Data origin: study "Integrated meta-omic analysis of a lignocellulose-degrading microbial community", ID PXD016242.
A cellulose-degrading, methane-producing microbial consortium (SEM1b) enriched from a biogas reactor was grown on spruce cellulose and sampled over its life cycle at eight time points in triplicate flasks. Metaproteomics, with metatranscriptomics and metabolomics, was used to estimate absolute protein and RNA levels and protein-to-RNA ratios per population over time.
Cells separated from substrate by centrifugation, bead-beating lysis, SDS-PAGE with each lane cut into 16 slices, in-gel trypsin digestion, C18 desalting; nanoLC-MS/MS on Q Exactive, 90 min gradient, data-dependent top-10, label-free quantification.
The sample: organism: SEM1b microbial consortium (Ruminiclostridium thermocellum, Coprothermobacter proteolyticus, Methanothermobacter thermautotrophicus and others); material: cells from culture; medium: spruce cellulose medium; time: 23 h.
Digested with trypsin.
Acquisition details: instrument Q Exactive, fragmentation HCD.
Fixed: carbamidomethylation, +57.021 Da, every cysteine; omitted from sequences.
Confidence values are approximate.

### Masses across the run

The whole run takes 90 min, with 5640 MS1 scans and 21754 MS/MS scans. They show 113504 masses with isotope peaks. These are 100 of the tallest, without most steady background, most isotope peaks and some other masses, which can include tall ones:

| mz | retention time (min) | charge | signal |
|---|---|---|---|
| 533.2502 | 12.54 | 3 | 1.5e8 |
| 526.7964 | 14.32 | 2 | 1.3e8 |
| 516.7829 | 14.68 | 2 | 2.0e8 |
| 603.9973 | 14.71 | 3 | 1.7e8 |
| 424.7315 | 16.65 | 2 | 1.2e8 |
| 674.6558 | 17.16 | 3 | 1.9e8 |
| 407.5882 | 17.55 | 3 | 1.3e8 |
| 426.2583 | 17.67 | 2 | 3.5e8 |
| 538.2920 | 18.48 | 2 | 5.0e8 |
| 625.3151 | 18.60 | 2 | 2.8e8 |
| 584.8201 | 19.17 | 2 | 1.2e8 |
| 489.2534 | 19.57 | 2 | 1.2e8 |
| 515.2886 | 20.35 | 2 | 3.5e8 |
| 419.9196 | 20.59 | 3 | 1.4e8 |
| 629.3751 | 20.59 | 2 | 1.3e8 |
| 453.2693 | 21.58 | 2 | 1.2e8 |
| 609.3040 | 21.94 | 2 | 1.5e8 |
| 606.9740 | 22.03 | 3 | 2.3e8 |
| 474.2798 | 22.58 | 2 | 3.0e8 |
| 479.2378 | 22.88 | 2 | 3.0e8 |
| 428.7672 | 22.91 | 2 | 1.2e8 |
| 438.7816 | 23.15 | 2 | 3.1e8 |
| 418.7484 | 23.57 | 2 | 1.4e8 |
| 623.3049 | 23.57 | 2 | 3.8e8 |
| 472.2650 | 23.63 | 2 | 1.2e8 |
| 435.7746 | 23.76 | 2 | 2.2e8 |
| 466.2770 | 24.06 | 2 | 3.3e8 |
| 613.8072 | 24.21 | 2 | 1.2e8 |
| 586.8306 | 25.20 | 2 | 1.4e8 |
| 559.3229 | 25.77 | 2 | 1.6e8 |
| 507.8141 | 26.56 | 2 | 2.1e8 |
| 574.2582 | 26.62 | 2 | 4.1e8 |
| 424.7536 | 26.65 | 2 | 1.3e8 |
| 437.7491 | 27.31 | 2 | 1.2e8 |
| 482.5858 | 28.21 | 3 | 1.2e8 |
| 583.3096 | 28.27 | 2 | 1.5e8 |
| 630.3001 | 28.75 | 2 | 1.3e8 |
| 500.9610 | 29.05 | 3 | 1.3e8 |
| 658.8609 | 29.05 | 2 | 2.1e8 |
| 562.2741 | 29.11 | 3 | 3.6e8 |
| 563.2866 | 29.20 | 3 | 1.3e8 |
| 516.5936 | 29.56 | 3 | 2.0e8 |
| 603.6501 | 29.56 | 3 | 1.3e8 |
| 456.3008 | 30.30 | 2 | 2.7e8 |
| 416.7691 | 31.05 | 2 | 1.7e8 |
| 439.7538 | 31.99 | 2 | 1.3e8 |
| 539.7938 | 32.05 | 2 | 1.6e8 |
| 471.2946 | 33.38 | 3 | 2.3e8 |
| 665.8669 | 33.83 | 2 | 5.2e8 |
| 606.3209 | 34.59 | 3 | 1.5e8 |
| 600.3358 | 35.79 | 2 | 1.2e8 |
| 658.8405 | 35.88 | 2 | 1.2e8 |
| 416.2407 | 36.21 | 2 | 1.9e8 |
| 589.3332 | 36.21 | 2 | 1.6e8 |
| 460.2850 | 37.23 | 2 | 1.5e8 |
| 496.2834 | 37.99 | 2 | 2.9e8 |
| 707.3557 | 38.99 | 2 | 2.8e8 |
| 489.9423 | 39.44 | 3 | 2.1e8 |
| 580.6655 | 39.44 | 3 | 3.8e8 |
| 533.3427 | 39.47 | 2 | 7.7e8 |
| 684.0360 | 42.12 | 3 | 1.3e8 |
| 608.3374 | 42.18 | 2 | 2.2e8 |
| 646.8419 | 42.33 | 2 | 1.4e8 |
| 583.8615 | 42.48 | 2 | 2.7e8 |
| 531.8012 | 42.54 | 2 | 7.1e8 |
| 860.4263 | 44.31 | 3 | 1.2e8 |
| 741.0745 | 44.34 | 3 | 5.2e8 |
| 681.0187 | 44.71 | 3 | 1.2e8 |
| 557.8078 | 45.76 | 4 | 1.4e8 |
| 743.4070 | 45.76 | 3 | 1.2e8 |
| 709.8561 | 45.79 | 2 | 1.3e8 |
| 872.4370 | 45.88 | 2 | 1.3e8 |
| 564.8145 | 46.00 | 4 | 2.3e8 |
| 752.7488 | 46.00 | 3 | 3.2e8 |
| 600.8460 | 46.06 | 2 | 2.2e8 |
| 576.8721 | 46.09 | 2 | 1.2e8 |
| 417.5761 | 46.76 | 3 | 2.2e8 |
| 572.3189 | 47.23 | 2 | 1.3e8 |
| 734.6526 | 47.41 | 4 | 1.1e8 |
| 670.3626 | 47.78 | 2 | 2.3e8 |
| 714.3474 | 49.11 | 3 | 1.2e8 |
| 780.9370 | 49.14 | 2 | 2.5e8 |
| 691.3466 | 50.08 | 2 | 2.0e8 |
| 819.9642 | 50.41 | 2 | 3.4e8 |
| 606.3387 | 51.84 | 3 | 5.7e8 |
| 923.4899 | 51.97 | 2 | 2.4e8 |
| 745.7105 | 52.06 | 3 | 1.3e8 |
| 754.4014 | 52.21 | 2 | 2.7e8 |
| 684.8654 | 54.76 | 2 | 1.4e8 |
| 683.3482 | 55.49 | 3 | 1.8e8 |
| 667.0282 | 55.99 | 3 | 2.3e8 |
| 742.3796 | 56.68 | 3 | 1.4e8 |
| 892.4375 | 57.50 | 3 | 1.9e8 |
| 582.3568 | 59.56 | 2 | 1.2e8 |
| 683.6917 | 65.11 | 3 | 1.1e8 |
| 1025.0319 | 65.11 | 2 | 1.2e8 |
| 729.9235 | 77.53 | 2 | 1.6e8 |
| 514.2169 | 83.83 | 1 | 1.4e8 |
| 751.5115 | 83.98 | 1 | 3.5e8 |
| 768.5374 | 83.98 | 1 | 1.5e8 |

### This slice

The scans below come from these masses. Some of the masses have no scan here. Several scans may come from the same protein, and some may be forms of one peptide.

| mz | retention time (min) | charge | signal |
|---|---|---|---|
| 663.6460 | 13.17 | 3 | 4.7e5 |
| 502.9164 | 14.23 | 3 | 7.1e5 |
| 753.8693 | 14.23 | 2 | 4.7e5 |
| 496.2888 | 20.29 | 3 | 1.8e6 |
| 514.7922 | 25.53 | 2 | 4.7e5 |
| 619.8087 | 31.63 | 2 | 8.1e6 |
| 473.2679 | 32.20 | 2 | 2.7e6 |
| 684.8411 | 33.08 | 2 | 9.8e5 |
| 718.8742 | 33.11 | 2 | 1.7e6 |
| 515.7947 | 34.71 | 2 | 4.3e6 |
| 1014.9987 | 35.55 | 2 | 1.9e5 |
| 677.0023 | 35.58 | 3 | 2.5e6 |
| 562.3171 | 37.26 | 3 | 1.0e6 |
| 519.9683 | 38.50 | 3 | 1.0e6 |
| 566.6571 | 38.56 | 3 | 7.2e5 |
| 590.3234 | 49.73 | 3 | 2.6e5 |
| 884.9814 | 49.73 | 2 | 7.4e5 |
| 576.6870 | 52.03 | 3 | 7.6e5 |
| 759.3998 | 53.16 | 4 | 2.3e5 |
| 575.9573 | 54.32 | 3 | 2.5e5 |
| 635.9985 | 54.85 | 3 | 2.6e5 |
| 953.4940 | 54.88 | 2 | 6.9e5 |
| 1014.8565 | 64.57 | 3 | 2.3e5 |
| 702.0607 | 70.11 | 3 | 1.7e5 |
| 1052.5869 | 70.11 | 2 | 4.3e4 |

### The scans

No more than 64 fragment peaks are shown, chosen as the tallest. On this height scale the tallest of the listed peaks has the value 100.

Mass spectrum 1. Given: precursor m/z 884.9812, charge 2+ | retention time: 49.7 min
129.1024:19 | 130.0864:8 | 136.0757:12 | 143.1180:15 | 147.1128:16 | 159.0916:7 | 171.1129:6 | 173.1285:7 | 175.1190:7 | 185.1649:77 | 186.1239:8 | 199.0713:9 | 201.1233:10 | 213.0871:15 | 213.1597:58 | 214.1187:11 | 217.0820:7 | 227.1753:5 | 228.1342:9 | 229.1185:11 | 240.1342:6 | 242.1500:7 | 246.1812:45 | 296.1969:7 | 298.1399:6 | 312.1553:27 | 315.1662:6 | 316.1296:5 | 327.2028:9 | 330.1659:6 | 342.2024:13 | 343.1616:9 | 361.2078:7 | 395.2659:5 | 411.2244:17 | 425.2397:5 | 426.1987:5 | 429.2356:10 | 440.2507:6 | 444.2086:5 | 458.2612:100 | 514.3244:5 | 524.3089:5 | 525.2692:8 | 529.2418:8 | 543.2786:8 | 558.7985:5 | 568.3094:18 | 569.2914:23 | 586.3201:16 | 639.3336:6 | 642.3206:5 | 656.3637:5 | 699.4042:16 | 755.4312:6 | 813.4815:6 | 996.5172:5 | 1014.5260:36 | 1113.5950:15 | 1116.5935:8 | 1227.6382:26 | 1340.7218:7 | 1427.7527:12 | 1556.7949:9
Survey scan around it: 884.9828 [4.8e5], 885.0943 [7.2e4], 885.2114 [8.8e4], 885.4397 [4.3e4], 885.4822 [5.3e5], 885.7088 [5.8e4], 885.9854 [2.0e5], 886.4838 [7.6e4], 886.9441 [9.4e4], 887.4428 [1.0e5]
Peak identities: 147.1128 -> y1, 246.1812 -> y2, 361.2078 -> y3, 458.2612 -> y4, 586.3201 -> y5, 699.4042 -> y6, 1014.5260 -> y8, 1113.5950 -> y9, 1227.6382 -> y10, 1340.7218 -> y11, 1427.7527 -> y12, 1556.7949 -> y13, 213.1597 -> b2, 342.2024 -> b3, 429.2356 -> b4, 656.3637 -> b6, 755.4312 -> b7, 129.1024 -> y1-H2O, 130.0864 -> y1-NH3, 440.2507 -> y4-H2O, 568.3094 -> y5-H2O, 569.2914 -> y5-NH3, 996.5172 -> y8-H2O, 411.2244 -> b4-H2O, 524.3089 -> b5-H2O, 639.3336 -> b6-NH3, 185.1649 -> a2, 173.1285 -> internal SL-CO, 186.1239 -> internal NV-CO, 199.0713 -> internal ES-H2O, 201.1233 -> internal SL, 213.0871 -> internal PD, 214.1187 -> internal NV, 217.0820 -> internal ES, 228.1342 -> internal LN, 229.1185 -> internal VE, 242.1500 -> internal IQ, 312.1553 -> internal PDV, 315.1662 -> internal SLN, 316.1296 -> internal EW, 327.2028 -> internal LNV, 330.1659 -> internal ESL, 343.1616 -> internal NVE, 444.2086 -> internal ESLN, 529.2418 -> internal NVEW, 159.0916 -> Imm-W
Best hit: LVESLNVEWIQPDVK (confident, 99%)

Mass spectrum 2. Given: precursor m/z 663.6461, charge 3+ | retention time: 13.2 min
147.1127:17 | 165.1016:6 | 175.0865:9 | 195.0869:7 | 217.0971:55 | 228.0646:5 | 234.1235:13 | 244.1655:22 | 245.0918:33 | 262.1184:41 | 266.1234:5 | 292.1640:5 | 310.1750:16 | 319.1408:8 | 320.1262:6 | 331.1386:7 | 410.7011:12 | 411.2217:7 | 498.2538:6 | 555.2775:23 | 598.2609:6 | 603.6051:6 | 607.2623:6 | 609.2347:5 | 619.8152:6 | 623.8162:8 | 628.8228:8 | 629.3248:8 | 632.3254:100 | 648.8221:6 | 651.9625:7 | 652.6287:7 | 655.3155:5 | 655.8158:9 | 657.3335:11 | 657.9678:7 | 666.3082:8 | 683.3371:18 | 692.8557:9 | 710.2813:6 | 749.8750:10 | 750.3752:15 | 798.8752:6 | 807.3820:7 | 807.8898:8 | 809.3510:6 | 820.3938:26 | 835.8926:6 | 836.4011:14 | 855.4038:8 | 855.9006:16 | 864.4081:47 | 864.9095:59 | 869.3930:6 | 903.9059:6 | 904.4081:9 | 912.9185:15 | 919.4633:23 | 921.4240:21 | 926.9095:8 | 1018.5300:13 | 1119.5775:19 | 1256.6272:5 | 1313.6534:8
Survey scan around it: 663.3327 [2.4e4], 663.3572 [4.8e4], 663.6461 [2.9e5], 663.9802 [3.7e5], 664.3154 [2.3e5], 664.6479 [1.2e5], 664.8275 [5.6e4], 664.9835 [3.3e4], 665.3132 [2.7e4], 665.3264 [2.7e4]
Peak identities: 147.1127 -> y1, 310.1750 -> y2, 411.2217 -> y3, 498.2538 -> y4, 555.2775 -> y5, 683.3371 -> y6, 820.3938 -> y7, 410.7011 -> y7²⁺, 919.4633 -> y8, 1018.5300 -> y9, 1119.5775 -> y10, 1256.6272 -> y11, 628.8228 -> y11²⁺, 1313.6534 -> y12, 657.3335 -> y12²⁺, 692.8557 -> y13²⁺, 749.8750 -> y14²⁺, 807.3820 -> y15²⁺, 835.8926 -> y16²⁺, 864.4081 -> y17²⁺, 921.4240 -> y18²⁺, 262.1184 -> b2, 319.1408 -> b3, 292.1640 -> y2-H2O, 666.3082 -> y6-NH3, 619.8152 -> y11-H2O²⁺, 648.8221 -> y12-NH3²⁺, 798.8752 -> y15-NH3²⁺, 855.4038 -> y17-H2O²⁺, 855.9006 -> y17-NH3²⁺, 245.0918 -> b2-NH3, 912.9185 -> b18-H2O²⁺, 234.1235 -> a2, 657.9678 -> parent-NH3³⁺, 195.0869 -> internal GH, 266.1234 -> internal HQ, 629.3248 -> y11²⁺ M+1, 750.3752 -> y14²⁺ M+1, 807.8898 -> y15²⁺ M+1, 864.9095 -> y17²⁺ M+1
Best hit: FNGGDNAGHTVVHQGSTYK (confident, 99%)

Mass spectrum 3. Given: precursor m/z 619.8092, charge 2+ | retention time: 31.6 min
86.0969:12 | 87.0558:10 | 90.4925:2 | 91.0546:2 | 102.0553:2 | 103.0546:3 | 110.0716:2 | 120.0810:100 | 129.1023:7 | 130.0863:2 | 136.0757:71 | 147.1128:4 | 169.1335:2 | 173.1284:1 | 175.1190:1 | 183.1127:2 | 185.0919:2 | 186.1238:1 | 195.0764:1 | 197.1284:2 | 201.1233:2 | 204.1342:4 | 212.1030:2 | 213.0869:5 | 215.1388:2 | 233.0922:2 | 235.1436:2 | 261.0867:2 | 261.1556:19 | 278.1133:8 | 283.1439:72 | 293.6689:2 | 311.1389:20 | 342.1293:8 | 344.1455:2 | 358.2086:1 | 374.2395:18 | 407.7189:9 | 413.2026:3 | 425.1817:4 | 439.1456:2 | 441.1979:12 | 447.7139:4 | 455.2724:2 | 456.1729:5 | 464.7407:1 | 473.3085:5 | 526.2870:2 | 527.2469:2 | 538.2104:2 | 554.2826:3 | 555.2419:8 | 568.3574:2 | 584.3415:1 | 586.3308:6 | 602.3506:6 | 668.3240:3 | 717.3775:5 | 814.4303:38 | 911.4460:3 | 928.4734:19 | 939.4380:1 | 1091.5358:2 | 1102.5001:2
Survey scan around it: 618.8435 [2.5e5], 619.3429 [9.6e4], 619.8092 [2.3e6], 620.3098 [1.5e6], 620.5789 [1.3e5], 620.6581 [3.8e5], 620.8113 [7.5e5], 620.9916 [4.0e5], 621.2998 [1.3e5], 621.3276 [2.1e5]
Peak identities: 147.1128 -> y1, 204.1342 -> y2, 261.1556 -> y3, 374.2395 -> y4, 473.3085 -> y5, 602.3506 -> y6, 717.3775 -> y7, 814.4303 -> y8, 407.7189 -> y8²⁺, 928.4734 -> y9, 464.7407 -> y9²⁺, 1091.5358 -> y10, 311.1389 -> b2, 425.1817 -> b3, 129.1023 -> y1-H2O, 130.0863 -> y1-NH3, 186.1238 -> y2-H2O, 584.3415 -> y6-H2O, 911.4460 -> y9-NH3, 283.1439 -> a2, 185.0919 -> internal PD-CO, 212.1030 -> internal NP, 213.0869 -> internal PD, 278.1133 -> internal YN, 342.1293 -> internal PDE, 344.1455 -> internal DEV, 441.1979 -> internal PDEV, 456.1729 -> internal NPDE, 554.2826 -> internal PDEVI, 86.0969 -> Imm-L/I, 87.0558 -> Imm-N, 102.0553 -> Imm-E, 120.0810 -> Imm-F, 136.0757 -> Imm-Y
Best hit: FYNPDEVIGGK (confident, 99%)

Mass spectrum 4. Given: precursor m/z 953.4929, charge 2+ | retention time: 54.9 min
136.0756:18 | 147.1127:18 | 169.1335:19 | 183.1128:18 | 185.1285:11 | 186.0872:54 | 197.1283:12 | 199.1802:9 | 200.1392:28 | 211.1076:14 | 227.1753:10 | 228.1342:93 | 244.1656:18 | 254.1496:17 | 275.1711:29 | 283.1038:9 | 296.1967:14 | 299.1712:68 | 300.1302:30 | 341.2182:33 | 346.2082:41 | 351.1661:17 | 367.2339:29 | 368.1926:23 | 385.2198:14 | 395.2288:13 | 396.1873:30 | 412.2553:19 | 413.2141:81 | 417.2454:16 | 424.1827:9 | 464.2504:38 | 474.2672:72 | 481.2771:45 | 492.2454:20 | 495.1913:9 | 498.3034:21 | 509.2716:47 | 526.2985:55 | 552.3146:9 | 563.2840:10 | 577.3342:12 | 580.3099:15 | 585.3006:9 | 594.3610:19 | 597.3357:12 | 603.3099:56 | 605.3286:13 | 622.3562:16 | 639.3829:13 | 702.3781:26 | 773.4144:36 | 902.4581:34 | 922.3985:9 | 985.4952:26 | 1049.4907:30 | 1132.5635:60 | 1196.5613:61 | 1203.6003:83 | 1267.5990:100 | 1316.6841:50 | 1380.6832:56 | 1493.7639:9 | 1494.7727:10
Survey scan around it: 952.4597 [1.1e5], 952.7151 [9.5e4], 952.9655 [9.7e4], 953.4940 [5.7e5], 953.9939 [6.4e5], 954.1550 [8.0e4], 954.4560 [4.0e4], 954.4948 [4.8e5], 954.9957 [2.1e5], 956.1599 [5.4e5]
Peak identities: 147.1127 -> y1, 275.1711 -> y3, 346.2082 -> y4, 417.2454 -> y5, 474.2672 -> y6, 603.3099 -> y7, 702.3781 -> y8, 773.4144 -> y9, 902.4581 -> y10, 1049.4907 -> y11, 1196.5613 -> y12, 1267.5990 -> y13, 1380.6832 -> y14, 1493.7639 -> y15, 228.1342 -> b2, 299.1712 -> b3, 413.2141 -> b4, 526.2985 -> b5, 639.3829 -> b6, 585.3006 -> y7-H2O, 985.4952 -> y11-CH4SO, 1132.5635 -> y12-CH4SO, 1203.6003 -> y13-CH4SO, 1316.6841 -> y14-CH4SO, 211.1076 -> b2-NH3, 396.1873 -> b4-NH3, 509.2716 -> b5-NH3, 622.3562 -> b6-NH3, 200.1392 -> a2, 385.2198 -> a4, 498.3034 -> a5, 185.1285 -> internal LA, 186.0872 -> internal NA, 199.1802 -> internal LL-CO, 227.1753 -> internal LL, 300.1302 -> internal NAN, 341.2182 -> internal NLL, 412.2553 -> internal ANLL, 495.1913 -> internal AFM(+15.99)E, 1494.7727 -> y15 M+1
Best hit: LNANLLAFM(+15.99)EAVEGAAGAK (confident, 99%)

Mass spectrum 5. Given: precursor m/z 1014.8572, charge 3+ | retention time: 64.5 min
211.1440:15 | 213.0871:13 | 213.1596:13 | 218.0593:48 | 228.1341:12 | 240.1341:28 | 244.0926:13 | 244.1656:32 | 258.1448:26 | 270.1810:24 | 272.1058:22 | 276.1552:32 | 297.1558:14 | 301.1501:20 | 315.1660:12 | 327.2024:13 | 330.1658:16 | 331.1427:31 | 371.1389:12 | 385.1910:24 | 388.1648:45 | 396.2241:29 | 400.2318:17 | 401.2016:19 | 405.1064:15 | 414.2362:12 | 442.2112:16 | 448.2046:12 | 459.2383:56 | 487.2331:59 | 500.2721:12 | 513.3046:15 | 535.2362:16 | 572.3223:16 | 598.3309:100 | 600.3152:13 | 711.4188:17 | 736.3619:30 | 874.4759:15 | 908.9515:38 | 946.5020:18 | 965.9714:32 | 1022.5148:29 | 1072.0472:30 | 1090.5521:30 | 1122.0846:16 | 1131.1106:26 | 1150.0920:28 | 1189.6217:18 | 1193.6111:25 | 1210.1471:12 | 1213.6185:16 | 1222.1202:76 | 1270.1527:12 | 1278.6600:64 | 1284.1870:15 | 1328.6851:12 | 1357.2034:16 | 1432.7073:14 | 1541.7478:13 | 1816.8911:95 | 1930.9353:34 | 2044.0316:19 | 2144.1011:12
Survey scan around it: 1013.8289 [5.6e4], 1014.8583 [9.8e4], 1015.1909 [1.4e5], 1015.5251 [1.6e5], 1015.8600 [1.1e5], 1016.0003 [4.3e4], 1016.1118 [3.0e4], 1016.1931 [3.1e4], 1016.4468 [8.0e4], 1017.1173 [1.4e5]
Peak identities: 276.1552 -> y2, 448.2046 -> y4, 535.2362 -> y5, 1816.8911 -> y16, 908.9515 -> y16²⁺, 1930.9353 -> y17, 965.9714 -> y17²⁺, 2044.0316 -> y18, 1022.5148 -> y18²⁺, 1072.0472 -> y19²⁺, 1150.0920 -> y21²⁺, 1193.6111 -> y22²⁺, 1222.1202 -> y23²⁺, 1278.6600 -> y24²⁺, 218.0593 -> b2, 331.1427 -> b3, 388.1648 -> b4, 487.2331 -> b5, 600.3152 -> b6, 258.1448 -> y2-H2O, 1270.1527 -> y24-NH3²⁺, 459.2383 -> a5, 572.3223 -> a6, 213.1596 -> internal VI, 228.1341 -> internal LN, 270.1810 -> internal LGV, 301.1501 -> internal GSGV, 315.1660 -> internal IGSG, 327.2024 -> internal VLN, 330.1658 -> internal SLE
Best hit: GCLGVIGSGVVLNPSSLEEELRQLSGDEK (confident, 99%)

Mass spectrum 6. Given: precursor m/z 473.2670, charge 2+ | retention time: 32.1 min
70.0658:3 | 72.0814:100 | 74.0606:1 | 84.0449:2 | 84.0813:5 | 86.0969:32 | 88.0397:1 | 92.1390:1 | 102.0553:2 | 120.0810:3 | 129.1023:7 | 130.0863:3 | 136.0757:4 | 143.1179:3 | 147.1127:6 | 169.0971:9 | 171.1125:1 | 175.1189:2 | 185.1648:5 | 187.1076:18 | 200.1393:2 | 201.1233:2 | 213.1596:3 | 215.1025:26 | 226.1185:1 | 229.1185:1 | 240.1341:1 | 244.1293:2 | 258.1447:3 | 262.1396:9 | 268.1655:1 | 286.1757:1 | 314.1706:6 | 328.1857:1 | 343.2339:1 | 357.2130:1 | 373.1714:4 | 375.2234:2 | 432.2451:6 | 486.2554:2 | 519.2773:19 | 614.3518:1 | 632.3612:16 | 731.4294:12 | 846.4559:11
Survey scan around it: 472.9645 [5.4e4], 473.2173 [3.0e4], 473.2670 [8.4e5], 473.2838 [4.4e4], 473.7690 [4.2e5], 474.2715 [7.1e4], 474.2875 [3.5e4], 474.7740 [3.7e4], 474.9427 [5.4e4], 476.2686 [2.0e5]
Peak identities: 147.1127 -> y1, 262.1396 -> y2, 375.2234 -> y3, 432.2451 -> y4, 519.2773 -> y5, 632.3612 -> y6, 731.4294 -> y7, 846.4559 -> y8, 215.1025 -> b2, 314.1706 -> b3, 129.1023 -> y1-H2O, 130.0863 -> y1-NH3, 244.1293 -> y2-H2O, 357.2130 -> y3-H2O, 614.3518 -> y6-H2O, 187.1076 -> a2, 286.1757 -> a3, 143.1179 -> internal GL-CO, 171.1125 -> internal GL, 185.1648 -> internal VL-CO, 201.1233 -> internal LS, 213.1596 -> internal VL, 229.1185 -> internal LD, 240.1341 -> internal LSG-H2O, 258.1447 -> internal LSG, 328.1857 -> internal DVL, 373.1714 -> internal SGLD, 72.0814 -> Imm-V, 84.0813 -> Imm-K-NH3, 86.0969 -> Imm-L/I, 88.0397 -> Imm-D
Best hit: VDVLSGLDK (confident, 99%)

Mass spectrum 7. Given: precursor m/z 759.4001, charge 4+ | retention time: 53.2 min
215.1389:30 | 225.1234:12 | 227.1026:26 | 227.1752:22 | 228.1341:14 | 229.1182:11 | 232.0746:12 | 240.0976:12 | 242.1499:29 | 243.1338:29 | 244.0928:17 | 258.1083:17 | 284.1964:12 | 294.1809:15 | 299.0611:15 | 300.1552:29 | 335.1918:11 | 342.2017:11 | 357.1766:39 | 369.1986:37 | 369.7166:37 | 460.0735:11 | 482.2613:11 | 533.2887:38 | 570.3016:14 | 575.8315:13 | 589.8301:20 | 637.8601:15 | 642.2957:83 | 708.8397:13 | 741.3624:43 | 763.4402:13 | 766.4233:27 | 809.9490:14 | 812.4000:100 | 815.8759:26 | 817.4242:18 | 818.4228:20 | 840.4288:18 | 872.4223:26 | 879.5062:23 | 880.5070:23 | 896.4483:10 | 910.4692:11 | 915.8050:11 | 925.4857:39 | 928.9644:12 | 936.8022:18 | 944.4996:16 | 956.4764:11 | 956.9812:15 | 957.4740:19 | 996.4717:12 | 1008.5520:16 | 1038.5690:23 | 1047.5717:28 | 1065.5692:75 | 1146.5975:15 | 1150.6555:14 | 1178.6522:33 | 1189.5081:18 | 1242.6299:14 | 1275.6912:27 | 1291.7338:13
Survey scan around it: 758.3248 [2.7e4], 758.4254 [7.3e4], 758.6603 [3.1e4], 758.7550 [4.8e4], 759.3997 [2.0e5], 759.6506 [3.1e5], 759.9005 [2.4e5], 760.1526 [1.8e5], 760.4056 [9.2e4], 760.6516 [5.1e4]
Peak identities: 369.1986 -> y3, 642.2957 -> y6, 741.3624 -> y7, 812.4000 -> y8, 925.4857 -> y9, 1038.5690 -> y10, 1242.6299 -> y12, 815.8759 -> y16²⁺, 872.4223 -> y17²⁺, 928.9644 -> y18²⁺, 300.1552 -> b3, 570.3016 -> b5, 766.4233 -> b7, 879.5062 -> b8, 1008.5520 -> b9, 1065.5692 -> b10, 533.2887 -> b10²⁺, 1178.6522 -> b11, 589.8301 -> b11²⁺, 1291.7338 -> b12, 637.8601 -> b12-NH3²⁺, 1150.6555 -> a11, 215.1389 -> internal EL-CO, 225.1234 -> internal EL-H2O, 227.1752 -> internal IL, 228.1341 -> internal AVG, 229.1182 -> internal LD, 243.1338 -> internal EL, 284.1964 -> internal GIL, 342.2017 -> internal VLE, 880.5070 -> b8 M+1
Best hit: GELRNPVLEGILLDGSEGM(+15.99)LIAVGTDGHR (confident, 99%)

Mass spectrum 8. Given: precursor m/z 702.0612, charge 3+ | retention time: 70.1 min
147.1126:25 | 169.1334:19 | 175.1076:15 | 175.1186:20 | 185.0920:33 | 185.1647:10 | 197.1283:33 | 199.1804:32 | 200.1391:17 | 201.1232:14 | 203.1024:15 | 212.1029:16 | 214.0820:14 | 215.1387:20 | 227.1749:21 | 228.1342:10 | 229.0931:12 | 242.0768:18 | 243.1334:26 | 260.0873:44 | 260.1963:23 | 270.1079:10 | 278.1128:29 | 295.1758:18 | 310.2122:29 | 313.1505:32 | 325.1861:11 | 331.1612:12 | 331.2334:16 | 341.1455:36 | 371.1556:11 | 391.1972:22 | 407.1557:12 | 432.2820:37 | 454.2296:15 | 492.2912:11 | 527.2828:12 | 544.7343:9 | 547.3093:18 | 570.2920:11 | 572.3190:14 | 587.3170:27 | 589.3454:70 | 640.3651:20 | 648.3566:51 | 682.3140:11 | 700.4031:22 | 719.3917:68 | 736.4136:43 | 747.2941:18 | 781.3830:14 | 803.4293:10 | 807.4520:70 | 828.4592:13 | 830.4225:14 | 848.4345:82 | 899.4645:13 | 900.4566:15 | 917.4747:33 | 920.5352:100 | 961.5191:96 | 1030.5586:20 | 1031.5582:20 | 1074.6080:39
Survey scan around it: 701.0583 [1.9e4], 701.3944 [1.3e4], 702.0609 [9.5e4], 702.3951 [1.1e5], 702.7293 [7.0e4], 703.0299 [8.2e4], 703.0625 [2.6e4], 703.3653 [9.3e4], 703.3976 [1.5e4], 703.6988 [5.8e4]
Peak identities: 147.1126 -> y1, 260.1963 -> y2, 331.2334 -> y3, 432.2820 -> y4, 547.3093 -> y5, 648.3566 -> y6, 719.3917 -> y7, 848.4345 -> y8, 961.5191 -> y9, 1074.6080 -> y10, 203.1024 -> b2, 331.1612 -> b3, 527.2828 -> b5, 640.3651 -> b6, 803.4293 -> b7, 917.4747 -> b8, 1030.5586 -> b9, 830.4225 -> y8-H2O, 185.0920 -> b2-H2O, 313.1505 -> b3-H2O, 899.4645 -> b8-H2O, 175.1076 -> a2, 169.1334 -> internal PV-CO, 197.1283 -> internal PV, 199.1804 -> internal IL-CO, 200.1391 -> internal NI-CO, 215.1387 -> internal LE-CO, 227.1749 -> internal IL, 228.1342 -> internal NI, 243.1334 -> internal LE, 278.1128 -> internal YN, 310.2122 -> internal PVL, 325.1861 -> internal QPV, 391.1972 -> internal LYN, 587.3170 -> internal PVLYN, 700.4031 -> internal PVLYNI, 1031.5582 -> b9 M+1
Best hit: TTQPVLYNILLEATDTALK (confident, 99%)

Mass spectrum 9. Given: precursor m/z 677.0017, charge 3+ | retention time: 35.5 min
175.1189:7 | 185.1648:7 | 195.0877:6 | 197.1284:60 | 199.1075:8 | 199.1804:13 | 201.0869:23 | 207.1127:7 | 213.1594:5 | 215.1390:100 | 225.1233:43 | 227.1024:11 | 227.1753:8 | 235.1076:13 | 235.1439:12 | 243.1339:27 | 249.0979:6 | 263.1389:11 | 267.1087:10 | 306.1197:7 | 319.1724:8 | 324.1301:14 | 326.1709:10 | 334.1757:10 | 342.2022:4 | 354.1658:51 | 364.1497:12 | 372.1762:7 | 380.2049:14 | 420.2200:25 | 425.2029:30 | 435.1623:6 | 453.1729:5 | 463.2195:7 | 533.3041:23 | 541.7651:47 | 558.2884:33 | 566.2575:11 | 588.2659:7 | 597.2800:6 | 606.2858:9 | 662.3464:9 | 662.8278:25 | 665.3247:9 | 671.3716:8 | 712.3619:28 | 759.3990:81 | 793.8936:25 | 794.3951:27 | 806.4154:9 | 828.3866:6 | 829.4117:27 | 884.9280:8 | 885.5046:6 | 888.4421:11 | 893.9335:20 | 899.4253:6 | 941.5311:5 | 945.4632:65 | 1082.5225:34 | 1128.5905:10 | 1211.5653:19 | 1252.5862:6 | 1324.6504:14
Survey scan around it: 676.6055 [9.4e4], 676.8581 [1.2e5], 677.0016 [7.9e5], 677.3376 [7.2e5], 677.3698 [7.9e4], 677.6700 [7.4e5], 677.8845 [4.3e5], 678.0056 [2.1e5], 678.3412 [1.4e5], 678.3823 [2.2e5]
Peak identities: 175.1189 -> y1, 319.1724 -> y3, 420.2200 -> y4, 533.3041 -> y5, 662.3464 -> y6, 759.3990 -> y7, 380.2049 -> y7²⁺, 888.4421 -> y8, 945.4632 -> y9, 1082.5225 -> y10, 541.7651 -> y10²⁺, 1211.5653 -> y11, 1324.6504 -> y12, 662.8278 -> y12²⁺, 712.3619 -> y13²⁺, 793.8936 -> y14²⁺, 829.4117 -> y15²⁺, 893.9335 -> y16²⁺, 243.1339 -> b2, 372.1762 -> b3, 899.4253 -> b16²⁺, 597.2800 -> y11-H2O²⁺, 884.9280 -> y16-H2O²⁺, 225.1233 -> b2-H2O, 354.1658 -> b3-H2O, 425.2029 -> b4-H2O, 588.2659 -> b5-H2O, 1252.5862 -> b11-H2O, 215.1390 -> a2, 185.1648 -> internal VL-CO, 195.0877 -> internal HG, 199.1075 -> internal EP-CO, 201.0869 -> internal EA, 207.1127 -> internal AY-CO, 213.1594 -> internal VL, 227.1024 -> internal EP, 235.1076 -> internal AY, 235.1439 -> internal YV-CO, 249.0979 -> internal EH-H2O, 263.1389 -> internal YV, 267.1087 -> internal EH, 306.1197 -> internal EHG-H2O, 324.1301 -> internal EHG, 334.1757 -> internal AYV, 342.2022 -> internal VLE, 364.1497 -> internal EAY, 453.1729 -> internal EHGE, 463.2195 -> internal EAYV, 794.3951 -> y14²⁺ M+1
Best hit: ELEAYVLEHGEPEITSGR (confident, 99%)

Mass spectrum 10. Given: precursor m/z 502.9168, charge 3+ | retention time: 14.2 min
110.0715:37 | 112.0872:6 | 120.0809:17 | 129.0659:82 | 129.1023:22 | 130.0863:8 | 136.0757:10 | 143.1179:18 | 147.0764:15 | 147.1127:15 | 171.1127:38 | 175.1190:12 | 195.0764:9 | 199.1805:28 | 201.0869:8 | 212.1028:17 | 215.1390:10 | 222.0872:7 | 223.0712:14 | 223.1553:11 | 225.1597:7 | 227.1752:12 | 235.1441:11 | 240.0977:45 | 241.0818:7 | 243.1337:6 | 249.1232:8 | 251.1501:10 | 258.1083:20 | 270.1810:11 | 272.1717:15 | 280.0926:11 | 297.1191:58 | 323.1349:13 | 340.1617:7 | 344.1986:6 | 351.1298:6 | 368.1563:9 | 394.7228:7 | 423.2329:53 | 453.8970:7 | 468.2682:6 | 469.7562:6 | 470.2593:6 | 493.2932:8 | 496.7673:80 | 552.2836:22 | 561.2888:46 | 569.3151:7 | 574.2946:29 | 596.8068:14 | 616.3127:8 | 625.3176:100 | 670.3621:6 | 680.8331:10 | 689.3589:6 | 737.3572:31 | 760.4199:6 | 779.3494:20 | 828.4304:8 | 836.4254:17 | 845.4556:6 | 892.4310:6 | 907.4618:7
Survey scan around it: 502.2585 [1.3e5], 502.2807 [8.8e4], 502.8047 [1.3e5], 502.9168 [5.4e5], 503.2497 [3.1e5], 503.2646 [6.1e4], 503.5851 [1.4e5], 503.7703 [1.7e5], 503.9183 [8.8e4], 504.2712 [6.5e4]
Peak identities: 175.1190 -> y1, 272.1717 -> y2, 344.1986 -> y6²⁺, 394.7228 -> y7²⁺, 845.4556 -> y8, 423.2329 -> y8²⁺, 496.7673 -> y9²⁺, 561.2888 -> y10²⁺, 596.8068 -> y11²⁺, 625.3176 -> y12²⁺, 258.1083 -> b2, 468.2682 -> y4-NH3, 569.3151 -> y5-NH3, 670.3621 -> y6-NH3, 828.4304 -> y8-NH3, 552.2836 -> y10-H2O²⁺, 616.3127 -> y12-H2O²⁺, 680.8331 -> y13-NH3²⁺, 240.0977 -> b2-H2O, 241.0818 -> b2-NH3, 297.1191 -> b3-H2O, 368.1563 -> b4-H2O, 129.0659 -> internal GA, 201.0869 -> internal AE, 112.0872 -> Imm-R-NH3, 120.0809 -> Imm-F
Best hit: EQGAEFGTTTGRPR (confident, 99%)
Likely interfering peptide: VAVYGAGNQK/2 at m/z 503.77, with 147.1127 -> y1, 171.1127 -> b2, 270.1810 -> b3, 574.2946 -> y6, 737.3572 -> y7, 836.4254 -> y8, 907.4618 -> y9

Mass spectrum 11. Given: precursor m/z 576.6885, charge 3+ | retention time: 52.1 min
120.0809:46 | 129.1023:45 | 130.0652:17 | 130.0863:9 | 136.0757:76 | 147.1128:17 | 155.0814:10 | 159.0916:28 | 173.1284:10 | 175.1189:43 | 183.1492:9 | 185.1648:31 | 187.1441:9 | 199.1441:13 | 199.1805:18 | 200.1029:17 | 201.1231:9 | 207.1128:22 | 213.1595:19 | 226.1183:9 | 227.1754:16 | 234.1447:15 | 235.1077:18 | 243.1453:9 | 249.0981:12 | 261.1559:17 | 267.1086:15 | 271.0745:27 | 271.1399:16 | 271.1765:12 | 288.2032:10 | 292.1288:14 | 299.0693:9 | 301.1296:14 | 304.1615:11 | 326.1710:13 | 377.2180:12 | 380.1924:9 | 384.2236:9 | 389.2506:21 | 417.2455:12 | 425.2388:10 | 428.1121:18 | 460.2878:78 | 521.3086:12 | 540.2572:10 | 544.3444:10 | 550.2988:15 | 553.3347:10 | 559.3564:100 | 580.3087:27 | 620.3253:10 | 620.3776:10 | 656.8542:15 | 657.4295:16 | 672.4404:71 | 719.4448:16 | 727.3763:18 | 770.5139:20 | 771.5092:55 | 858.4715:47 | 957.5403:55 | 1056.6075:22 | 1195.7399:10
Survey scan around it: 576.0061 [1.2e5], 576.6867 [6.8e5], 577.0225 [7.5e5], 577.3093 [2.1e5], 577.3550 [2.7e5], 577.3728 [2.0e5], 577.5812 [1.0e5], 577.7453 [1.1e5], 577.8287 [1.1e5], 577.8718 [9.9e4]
Peak identities: 175.1189 -> y1, 288.2032 -> y2, 389.2506 -> y3, 460.2878 -> y4, 559.3564 -> y5, 672.4404 -> y6, 771.5092 -> y7, 1195.7399 -> y11, 235.1077 -> b2, 292.1288 -> b3, 858.4715 -> b8, 957.5403 -> b9, 1056.6075 -> b10, 271.1765 -> y2-NH3, 727.3763 -> b7-H2O, 207.1128 -> a2, 185.1648 -> internal LV-CO, 199.1441 -> internal VV, 213.1595 -> internal LV, 326.1710 -> internal PDL, 425.2388 -> internal PDLV, 136.0757 -> Imm-Y
Best hit: YAGLKPDLVVLVATIR (confident, 99%)

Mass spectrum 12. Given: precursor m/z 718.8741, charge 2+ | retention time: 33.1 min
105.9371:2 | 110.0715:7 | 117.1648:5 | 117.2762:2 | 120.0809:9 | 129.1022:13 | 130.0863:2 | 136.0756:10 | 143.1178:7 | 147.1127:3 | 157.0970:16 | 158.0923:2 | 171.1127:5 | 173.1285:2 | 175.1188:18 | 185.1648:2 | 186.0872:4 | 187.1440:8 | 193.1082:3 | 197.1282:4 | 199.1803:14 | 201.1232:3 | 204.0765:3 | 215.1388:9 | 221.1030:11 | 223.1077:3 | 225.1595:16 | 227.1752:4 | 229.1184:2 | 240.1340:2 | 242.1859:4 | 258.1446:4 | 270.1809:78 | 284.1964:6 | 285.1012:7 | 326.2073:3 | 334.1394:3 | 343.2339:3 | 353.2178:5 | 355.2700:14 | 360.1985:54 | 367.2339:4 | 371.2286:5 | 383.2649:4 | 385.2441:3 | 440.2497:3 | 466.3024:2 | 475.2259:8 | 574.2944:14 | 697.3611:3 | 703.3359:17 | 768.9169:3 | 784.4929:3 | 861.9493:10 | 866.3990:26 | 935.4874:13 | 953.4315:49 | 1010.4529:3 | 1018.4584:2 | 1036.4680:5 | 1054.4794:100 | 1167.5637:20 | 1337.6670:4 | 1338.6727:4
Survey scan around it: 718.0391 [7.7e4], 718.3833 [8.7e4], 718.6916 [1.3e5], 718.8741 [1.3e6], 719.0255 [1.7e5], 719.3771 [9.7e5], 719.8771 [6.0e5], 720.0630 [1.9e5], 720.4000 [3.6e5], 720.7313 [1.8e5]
Peak identities: 175.1188 -> y1, 360.1985 -> y3, 475.2259 -> y4, 574.2944 -> y5, 703.3359 -> y6, 866.3990 -> y7, 953.4315 -> y8, 1054.4794 -> y9, 1167.5637 -> y10, 1337.6670 -> y12, 157.0970 -> b2, 270.1809 -> b3, 383.2649 -> b4, 158.0923 -> y1-NH3, 1036.4680 -> y9-H2O, 466.3024 -> b5-H2O, 129.1022 -> a2, 242.1859 -> a3, 355.2700 -> a4, 143.1178 -> internal GL-CO, 171.1127 -> internal GL, 186.0872 -> internal GQ, 187.1440 -> internal IT-CO, 197.1282 -> internal IT-H2O, 199.1803 -> internal LI-CO, 201.1232 -> internal EV-CO, 215.1388 -> internal IT, 227.1752 -> internal LI, 229.1184 -> internal EV, 284.1964 -> internal GLI, 385.2441 -> internal GLIT, 136.0756 -> Imm-Y, 1338.6727 -> y12 M+1
Best hit: VGLITSYEVDGQR (confident, 99%)

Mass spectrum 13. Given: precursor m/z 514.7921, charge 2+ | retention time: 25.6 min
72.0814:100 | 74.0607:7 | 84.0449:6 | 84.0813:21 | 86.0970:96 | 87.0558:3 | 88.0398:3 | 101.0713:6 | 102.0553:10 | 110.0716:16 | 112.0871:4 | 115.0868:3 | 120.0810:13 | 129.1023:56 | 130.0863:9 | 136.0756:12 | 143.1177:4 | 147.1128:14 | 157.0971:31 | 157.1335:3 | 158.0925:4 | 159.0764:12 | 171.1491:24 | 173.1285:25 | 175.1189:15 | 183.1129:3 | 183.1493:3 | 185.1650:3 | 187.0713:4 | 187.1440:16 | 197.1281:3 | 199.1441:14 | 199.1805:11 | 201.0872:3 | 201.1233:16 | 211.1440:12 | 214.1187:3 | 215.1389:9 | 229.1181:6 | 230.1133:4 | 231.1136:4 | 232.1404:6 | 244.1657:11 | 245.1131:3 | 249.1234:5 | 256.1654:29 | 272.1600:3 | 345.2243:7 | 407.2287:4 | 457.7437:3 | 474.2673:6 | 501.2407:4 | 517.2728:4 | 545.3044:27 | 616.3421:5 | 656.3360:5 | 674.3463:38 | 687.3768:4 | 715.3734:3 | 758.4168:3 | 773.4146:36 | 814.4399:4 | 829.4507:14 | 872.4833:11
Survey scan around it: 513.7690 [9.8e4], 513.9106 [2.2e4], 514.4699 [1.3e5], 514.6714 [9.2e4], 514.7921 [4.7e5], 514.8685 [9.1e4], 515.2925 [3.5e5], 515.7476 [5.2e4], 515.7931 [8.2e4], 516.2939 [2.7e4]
Peak identities: 175.1189 -> y1, 232.1404 -> y2, 345.2243 -> y3, 474.2673 -> y4, 545.3044 -> y5, 674.3463 -> y6, 773.4146 -> y7, 872.4833 -> y8, 157.0971 -> b2, 256.1654 -> b3, 158.0925 -> y1-NH3, 656.3360 -> y6-H2O, 129.1023 -> a2, 171.1491 -> internal VV-CO, 199.1441 -> internal VV, 201.0872 -> internal EA, 201.1233 -> internal VE-CO, 229.1181 -> internal VE, 72.0814 -> Imm-V, 84.0449 -> Imm-E-H2O, 86.0970 -> Imm-L/I, 102.0553 -> Imm-E, 112.0871 -> Imm-R-NH3
Best hit: GVVVEAELGR (confident, 99%)

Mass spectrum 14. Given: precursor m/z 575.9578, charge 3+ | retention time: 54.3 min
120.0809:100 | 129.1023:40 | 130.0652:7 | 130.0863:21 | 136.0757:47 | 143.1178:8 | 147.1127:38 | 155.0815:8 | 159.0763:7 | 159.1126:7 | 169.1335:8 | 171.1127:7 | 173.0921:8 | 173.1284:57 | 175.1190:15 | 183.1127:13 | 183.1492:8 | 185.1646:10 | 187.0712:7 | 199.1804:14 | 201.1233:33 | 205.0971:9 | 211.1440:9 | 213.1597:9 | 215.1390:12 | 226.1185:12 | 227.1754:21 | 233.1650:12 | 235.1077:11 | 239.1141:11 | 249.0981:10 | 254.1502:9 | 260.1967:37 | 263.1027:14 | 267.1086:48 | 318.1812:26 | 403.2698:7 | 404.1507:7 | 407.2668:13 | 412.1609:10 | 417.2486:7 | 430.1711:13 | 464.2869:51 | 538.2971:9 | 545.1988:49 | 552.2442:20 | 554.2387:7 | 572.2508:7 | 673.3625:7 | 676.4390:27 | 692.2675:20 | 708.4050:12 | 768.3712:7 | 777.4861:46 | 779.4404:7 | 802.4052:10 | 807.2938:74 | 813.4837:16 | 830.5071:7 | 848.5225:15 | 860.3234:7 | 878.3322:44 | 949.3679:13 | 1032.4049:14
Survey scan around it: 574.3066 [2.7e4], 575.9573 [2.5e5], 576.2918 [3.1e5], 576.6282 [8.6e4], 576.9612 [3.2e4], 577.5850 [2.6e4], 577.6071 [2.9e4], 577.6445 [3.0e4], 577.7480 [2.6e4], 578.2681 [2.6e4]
Peak identities: 147.1127 -> y1, 260.1967 -> y2, 407.2668 -> y3, 464.2869 -> y4, 676.4390 -> y6, 777.4861 -> y7, 848.5225 -> y8, 267.1086 -> b2, 430.1711 -> b3, 545.1988 -> b4, 692.2675 -> b5, 807.2938 -> b6, 404.1507 -> b6²⁺, 878.3322 -> b7, 949.3679 -> b8, 129.1023 -> y1-H2O, 130.0863 -> y1-NH3, 830.5071 -> y8-H2O, 249.0981 -> b2-H2O, 412.1609 -> b3-H2O, 860.3234 -> b7-H2O, 1032.4049 -> b9-H2O, 239.1141 -> a2, 143.1178 -> internal IG-CO, 155.0815 -> internal AT-H2O, 159.0763 -> internal DA-CO, 171.1127 -> internal IG, 173.0921 -> internal AT, 173.1284 -> internal TV-CO, 183.1127 -> internal TV-H2O, 185.1646 -> internal VI-CO, 187.0712 -> internal DA, 201.1233 -> internal TV, 205.0971 -> internal GF, 213.1597 -> internal VI, 235.1077 -> internal DF-CO, 263.1027 -> internal DF, 318.1812 -> internal IGF, 417.2486 -> internal VIGF, 120.0809 -> Imm-F, 136.0757 -> Imm-Y
Best hit: HQ(+0.98)YDFDAATVIGFLK (confident, 98%)

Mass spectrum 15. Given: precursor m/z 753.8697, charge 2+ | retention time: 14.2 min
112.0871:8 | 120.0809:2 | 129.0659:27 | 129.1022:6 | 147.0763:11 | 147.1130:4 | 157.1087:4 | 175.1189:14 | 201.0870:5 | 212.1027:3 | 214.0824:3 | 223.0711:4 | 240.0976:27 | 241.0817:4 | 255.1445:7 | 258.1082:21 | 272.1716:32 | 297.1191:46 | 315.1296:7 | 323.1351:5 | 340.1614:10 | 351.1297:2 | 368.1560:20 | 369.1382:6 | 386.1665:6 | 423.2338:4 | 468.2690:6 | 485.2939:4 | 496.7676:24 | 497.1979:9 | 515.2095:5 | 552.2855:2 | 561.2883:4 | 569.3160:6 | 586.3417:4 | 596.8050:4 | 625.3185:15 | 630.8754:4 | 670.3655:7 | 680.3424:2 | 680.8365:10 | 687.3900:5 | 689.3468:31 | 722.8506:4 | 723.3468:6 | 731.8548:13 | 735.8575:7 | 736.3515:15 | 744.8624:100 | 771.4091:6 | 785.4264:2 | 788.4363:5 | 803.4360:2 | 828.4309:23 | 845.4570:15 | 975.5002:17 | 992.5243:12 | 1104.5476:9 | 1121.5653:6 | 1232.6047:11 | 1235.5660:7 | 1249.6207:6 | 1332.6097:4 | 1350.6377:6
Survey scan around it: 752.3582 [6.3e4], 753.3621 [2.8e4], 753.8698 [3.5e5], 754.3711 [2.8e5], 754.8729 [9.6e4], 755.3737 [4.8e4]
The same neutral mass as scan 10, in a different charge state and at about the same time. Recurring here: scan 10's y1, y2, y8, y8²⁺, y9²⁺, y10²⁺, y11²⁺ and y12²⁺.
Peak identities: 175.1189 -> y1, 272.1716 -> y2, 485.2939 -> y4, 586.3417 -> y5, 687.3900 -> y6, 788.4363 -> y7, 845.4570 -> y8, 423.2338 -> y8²⁺, 992.5243 -> y9, 496.7676 -> y9²⁺, 1121.5653 -> y10, 561.2883 -> y10²⁺, 596.8050 -> y11²⁺, 1249.6207 -> y12, 625.3185 -> y12²⁺, 689.3468 -> y13²⁺, 258.1082 -> b2, 315.1296 -> b3, 386.1665 -> b4, 515.2095 -> b5, 1235.5660 -> b12, 1332.6097 -> b13, 157.1087 -> y1-H2O, 255.1445 -> y2-NH3, 468.2690 -> y4-NH3, 569.3160 -> y5-NH3, 670.3655 -> y6-NH3, 771.4091 -> y7-NH3, 828.4309 -> y8-NH3, 975.5002 -> y9-NH3, 1104.5476 -> y10-NH3, 552.2855 -> y10-H2O²⁺, 1232.6047 -> y12-NH3, 680.3424 -> y13-H2O²⁺, 680.8365 -> y13-NH3²⁺, 240.0976 -> b2-H2O, 241.0817 -> b2-NH3, 297.1191 -> b3-H2O, 368.1560 -> b4-H2O, 369.1382 -> b4-NH3, 497.1979 -> b5-H2O, 744.8624 -> parent-H2O²⁺, 129.0659 -> internal GA, 201.0870 -> internal AE, 112.0871 -> Imm-R-NH3, 120.0809 -> Imm-F
Best hit: EQGAEFGTTTGRPR (confident, 99%)

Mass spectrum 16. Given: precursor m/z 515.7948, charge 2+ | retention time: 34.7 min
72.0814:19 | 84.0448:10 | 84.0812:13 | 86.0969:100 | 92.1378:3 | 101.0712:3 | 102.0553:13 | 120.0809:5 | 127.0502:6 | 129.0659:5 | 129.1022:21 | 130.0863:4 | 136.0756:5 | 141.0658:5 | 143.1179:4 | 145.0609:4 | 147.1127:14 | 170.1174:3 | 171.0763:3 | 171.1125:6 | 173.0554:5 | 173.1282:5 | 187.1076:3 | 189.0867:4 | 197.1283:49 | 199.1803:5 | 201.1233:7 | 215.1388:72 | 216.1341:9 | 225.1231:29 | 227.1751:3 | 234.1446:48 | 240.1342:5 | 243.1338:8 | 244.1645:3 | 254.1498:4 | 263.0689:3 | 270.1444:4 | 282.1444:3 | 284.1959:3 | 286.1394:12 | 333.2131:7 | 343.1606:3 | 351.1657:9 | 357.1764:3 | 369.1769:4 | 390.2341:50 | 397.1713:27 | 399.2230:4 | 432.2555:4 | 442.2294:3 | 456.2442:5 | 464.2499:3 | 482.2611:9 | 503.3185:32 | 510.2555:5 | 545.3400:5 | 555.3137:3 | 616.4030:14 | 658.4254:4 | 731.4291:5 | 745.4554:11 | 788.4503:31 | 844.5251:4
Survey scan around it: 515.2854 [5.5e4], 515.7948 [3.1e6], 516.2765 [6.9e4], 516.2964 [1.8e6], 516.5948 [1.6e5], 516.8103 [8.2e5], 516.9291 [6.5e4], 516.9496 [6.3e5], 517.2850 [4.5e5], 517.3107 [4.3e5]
Peak identities: 147.1127 -> y1, 234.1446 -> y2, 333.2131 -> y3, 390.2341 -> y4, 503.3185 -> y5, 616.4030 -> y6, 731.4291 -> y7, 788.4503 -> y8, 243.1338 -> b2, 129.1022 -> y1-H2O, 130.0863 -> y1-NH3, 216.1341 -> y2-H2O, 225.1231 -> b2-H2O, 282.1444 -> b3-H2O, 397.1713 -> b4-H2O, 510.2555 -> b5-H2O, 102.0553 -> a1, 215.1388 -> a2, 143.1179 -> internal LG-CO, 145.0609 -> internal GD-CO, 171.1125 -> internal LG, 173.0554 -> internal GD, 187.1076 -> internal VS, 199.1803 -> internal II-CO, 227.1751 -> internal II, 284.1959 -> internal IIG, 286.1394 -> internal LGD, 399.2230 -> internal LGDI, 72.0814 -> Imm-V, 84.0448 -> Imm-E-H2O, 84.0812 -> Imm-K-NH3, 86.0969 -> Imm-L/I
Best hit: ELGDIIGVSK (confident, 99%)

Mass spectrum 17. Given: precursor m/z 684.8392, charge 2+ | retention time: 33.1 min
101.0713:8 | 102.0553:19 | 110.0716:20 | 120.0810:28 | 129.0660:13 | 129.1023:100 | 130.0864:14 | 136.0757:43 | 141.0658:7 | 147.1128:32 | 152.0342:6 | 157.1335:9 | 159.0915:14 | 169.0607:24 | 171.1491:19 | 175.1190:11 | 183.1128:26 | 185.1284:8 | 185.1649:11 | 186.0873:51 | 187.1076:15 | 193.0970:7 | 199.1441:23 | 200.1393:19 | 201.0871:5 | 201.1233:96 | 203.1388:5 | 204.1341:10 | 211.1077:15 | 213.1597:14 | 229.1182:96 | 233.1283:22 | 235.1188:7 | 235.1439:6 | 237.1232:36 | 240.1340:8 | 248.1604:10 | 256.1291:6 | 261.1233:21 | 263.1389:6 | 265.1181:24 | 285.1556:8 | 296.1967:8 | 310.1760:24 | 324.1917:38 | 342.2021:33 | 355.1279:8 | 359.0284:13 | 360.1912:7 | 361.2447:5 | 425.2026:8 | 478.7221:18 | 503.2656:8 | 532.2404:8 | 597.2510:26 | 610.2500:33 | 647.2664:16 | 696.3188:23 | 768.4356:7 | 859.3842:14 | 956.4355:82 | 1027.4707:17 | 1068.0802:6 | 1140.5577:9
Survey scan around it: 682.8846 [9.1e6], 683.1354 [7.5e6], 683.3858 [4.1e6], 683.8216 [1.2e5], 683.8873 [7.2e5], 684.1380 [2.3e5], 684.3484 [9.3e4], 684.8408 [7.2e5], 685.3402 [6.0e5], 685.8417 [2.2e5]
Peak identities: 147.1128 -> y1, 310.1760 -> y2, 425.2026 -> y3, 597.2510 -> y5, 696.3188 -> y6, 859.3842 -> y7, 956.4355 -> y8, 478.7221 -> y8²⁺, 1027.4707 -> y9, 1140.5577 -> y10, 229.1182 -> b2, 342.2021 -> b3, 129.1023 -> y1-H2O, 130.0864 -> y1-NH3, 211.1077 -> b2-H2O, 324.1917 -> b3-H2O, 102.0553 -> a1, 201.1233 -> a2, 157.1335 -> internal LA-CO, 185.1284 -> internal LA, 185.1649 -> internal VL-CO, 213.1597 -> internal VL, 233.1283 -> internal PY-CO, 235.1439 -> internal YV-CO, 261.1233 -> internal PY, 263.1389 -> internal YV, 360.1912 -> internal PYV, 532.2404 -> internal PYVGD, 647.2664 -> internal PYVGDD, 136.0757 -> Imm-Y
Best hit: EVLAPYVGDDYK (confident, 99%)

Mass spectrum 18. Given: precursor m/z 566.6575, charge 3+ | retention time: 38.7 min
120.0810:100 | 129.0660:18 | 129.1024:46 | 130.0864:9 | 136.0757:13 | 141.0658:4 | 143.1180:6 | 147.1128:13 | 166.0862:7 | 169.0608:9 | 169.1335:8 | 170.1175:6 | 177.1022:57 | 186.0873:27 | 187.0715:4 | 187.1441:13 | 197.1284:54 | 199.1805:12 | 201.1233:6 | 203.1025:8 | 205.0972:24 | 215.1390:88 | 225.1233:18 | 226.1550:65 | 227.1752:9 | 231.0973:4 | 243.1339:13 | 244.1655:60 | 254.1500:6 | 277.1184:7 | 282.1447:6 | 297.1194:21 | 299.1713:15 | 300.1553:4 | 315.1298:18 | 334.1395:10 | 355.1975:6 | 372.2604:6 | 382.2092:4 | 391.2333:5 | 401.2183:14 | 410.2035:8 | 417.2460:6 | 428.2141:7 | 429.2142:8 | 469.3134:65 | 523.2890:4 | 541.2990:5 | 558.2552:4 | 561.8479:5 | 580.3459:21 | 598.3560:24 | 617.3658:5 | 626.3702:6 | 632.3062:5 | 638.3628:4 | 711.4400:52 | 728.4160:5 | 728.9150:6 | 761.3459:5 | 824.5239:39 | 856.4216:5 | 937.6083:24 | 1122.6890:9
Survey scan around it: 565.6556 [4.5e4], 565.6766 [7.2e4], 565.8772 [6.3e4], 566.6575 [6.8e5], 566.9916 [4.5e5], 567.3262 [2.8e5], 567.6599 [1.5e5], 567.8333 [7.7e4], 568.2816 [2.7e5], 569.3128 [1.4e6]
Peak identities: no ion series assigned
Best hit: unknown

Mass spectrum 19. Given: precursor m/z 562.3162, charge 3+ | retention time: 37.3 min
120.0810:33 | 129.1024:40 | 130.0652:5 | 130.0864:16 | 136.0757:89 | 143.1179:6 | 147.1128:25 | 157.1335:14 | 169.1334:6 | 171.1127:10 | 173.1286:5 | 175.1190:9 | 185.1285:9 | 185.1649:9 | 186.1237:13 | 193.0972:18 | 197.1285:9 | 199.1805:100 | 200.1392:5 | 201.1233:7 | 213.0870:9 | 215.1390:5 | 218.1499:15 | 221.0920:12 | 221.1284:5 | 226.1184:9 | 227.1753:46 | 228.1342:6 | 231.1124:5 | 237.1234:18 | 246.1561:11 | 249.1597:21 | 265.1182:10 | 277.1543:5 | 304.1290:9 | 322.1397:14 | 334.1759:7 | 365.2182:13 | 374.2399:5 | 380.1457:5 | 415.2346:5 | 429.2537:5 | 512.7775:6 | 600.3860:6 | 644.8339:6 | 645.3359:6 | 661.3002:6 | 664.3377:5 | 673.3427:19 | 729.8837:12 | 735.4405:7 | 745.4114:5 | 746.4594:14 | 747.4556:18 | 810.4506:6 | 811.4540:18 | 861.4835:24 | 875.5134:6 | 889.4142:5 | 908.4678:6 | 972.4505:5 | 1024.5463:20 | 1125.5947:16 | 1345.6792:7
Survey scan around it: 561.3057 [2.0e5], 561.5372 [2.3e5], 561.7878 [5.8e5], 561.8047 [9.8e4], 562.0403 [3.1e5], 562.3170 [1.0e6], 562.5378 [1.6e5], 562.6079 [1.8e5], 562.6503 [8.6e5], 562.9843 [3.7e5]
Peak identities: 147.1128 -> y1, 218.1499 -> y2, 365.2182 -> y3, 746.4594 -> y7, 861.4835 -> y8, 1024.5463 -> y9, 512.7775 -> y9²⁺, 1125.5947 -> y10, 644.8339 -> y11²⁺, 1345.6792 -> y12, 673.3427 -> y12²⁺, 729.8837 -> y13²⁺, 227.1753 -> b2, 129.1024 -> y1-H2O, 130.0864 -> y1-NH3, 200.1392 -> y2-H2O, 201.1233 -> y2-NH3, 664.3377 -> y12-H2O²⁺, 199.1805 -> a2, 143.1179 -> internal IG-CO, 169.1334 -> internal PV-CO, 171.1127 -> internal IG, 186.1237 -> internal GK, 193.0972 -> internal GY-CO, 197.1285 -> internal PV, 221.0920 -> internal GY, 237.1234 -> internal YT-CO, 265.1182 -> internal YT, 304.1290 -> internal GYT-H2O, 322.1397 -> internal GYT, 334.1759 -> internal IGY, 380.1457 -> internal TYD, 415.2346 -> internal PVFA, 120.0810 -> Imm-F, 136.0757 -> Imm-Y, 645.3359 -> y11²⁺ M+1
Best hit: ILIGYTYDGKPVFAK (confident, 99%)

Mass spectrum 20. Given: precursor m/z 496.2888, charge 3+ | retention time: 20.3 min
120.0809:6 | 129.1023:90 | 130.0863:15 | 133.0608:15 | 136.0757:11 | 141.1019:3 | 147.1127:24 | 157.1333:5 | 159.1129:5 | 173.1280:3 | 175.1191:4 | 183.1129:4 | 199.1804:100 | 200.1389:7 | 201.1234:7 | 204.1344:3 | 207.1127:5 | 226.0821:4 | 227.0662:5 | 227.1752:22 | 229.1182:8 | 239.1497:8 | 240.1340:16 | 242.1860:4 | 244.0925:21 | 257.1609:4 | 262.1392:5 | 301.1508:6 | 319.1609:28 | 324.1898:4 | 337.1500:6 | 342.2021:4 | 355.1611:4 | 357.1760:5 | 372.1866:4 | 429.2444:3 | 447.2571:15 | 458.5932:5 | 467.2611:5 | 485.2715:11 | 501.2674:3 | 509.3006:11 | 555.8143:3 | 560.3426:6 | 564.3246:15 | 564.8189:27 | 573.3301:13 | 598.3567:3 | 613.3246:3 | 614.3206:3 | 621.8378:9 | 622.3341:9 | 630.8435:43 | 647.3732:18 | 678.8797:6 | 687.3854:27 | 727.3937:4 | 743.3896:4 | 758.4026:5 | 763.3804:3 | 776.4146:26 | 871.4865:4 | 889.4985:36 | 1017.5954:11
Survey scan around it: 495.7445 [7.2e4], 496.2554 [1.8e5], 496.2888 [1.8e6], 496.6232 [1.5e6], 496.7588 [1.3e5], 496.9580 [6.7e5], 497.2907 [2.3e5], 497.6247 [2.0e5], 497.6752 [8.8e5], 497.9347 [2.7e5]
Peak identities: 147.1127 -> y1, 262.1392 -> y2, 319.1609 -> y3, 447.2571 -> y4, 560.3426 -> y5, 647.3732 -> y6, 324.1898 -> y6²⁺, 776.4146 -> y7, 889.4985 -> y8, 1017.5954 -> y9, 509.3006 -> y9²⁺, 573.3301 -> y10²⁺, 630.8435 -> y11²⁺, 687.3854 -> y12²⁺, 458.5932 -> y12³⁺, 227.1752 -> b2, 342.2021 -> b3, 598.3567 -> b5, 129.1023 -> y1-H2O, 130.0863 -> y1-NH3, 301.1508 -> y3-H2O, 429.2444 -> y4-H2O, 758.4026 -> y7-H2O, 871.4865 -> y8-H2O, 564.3246 -> y10-H2O²⁺, 564.8189 -> y10-NH3²⁺, 621.8378 -> y11-H2O²⁺, 622.3341 -> y11-NH3²⁺, 199.1804 -> a2, 173.1280 -> internal SL-CO, 183.1129 -> internal SL-H2O, 201.1234 -> internal SL, 229.1182 -> internal LD, 242.1860 -> internal KL, 244.0925 -> internal DQ, 257.1609 -> internal QK, 357.1760 -> internal LDQ, 372.1866 -> internal DQK, 485.2715 -> internal LDQK
Best hit: LLDQKLESLKGDK (confident, 99%)

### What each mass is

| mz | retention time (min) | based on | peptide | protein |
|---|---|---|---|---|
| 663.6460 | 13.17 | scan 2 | FNGGDNAGHTVVHQGSTYK | purA |
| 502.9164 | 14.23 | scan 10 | EQGAEFGTTTGRPR | purA |
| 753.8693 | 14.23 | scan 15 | EQGAEFGTTTGRPR | purA |
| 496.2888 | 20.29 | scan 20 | LLDQKLESLKGDK | purA |
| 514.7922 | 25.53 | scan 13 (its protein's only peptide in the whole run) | GVVVEAELGR | fba (rests on one peptide) |
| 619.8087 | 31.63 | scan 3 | FYNPDEVIGGK | xylA2 |
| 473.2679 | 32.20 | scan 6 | VDVLSGLDK | purA |
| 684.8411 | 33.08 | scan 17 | EVLAPYVGDDYK | purA |
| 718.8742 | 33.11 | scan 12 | VGLITSYEVDGQR | purA |
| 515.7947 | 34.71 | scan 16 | ELGDIIGVSK | purA |
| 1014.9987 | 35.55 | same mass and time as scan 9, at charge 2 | ELEAYVLEHGEPEITSGR | xylA2 |
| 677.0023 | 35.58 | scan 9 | ELEAYVLEHGEPEITSGR | xylA2 |
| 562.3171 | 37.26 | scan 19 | ILIGYTYDGKPVFAK | fhs |
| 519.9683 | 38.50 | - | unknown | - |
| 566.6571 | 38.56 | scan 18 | unknown | - |
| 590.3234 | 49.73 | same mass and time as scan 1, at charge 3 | LVESLNVEWIQPDVK | purA |
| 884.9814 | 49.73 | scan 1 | LVESLNVEWIQPDVK | purA |
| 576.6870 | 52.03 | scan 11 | YAGLKPDLVVLVATIR | fhs |
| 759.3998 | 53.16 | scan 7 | GELRNPVLEGILLDGSEGM(+15.99)LIAVGTDGHR | dnaN |
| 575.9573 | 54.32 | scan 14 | HQ(+0.98)YDFDAATVIGFLK | xylA2 |
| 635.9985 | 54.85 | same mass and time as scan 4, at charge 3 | LNANLLAFM(+15.99)EAVEGAAGAK | purA |
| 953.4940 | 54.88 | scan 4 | LNANLLAFM(+15.99)EAVEGAAGAK | purA |
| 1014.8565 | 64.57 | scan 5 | GCLGVIGSGVVLNPSSLEEELRQLSGDEK | purA |
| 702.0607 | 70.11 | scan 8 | TTQPVLYNILLEATDTALK | dnaN |
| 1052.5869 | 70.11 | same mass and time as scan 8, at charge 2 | TTQPVLYNILLEATDTALK | dnaN |

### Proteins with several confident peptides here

- Scans 1, 2, 4, 5, 6, 10, 12, 15, 16, 17 and 20: 10 peptides of Adenylosuccinate synthetase (purA, B5Y8A7, Coprothermobacter proteolyticus). These scans cover residues 35-53, 64-92, 108-120, 161-175, 179-190, 242-251, 276-289, 316-337 and 371-389 of its 406 residues.
- Scans 3, 9 and 14: 3 peptides of Xylose isomerase (xylA2, L7VN56, Thermoclostridium stercorarium). These scans cover residues 26-36, 242-256 and 408-425 of its 441 residues.
- Scans 7 and 8: 2 peptides of Beta sliding clamp (dnaN, B5Y6P1, Coprothermobacter proteolyticus). These scans cover residues 25-43 and 146-174 of its 361 residues.
- Scans 11 and 19: 2 peptides of Formate--tetrahydrofolate ligase (fhs, A3DI22, Acetivibrio thermocellus). These scans cover residues 222-236 and 317-332 of its 556 residues.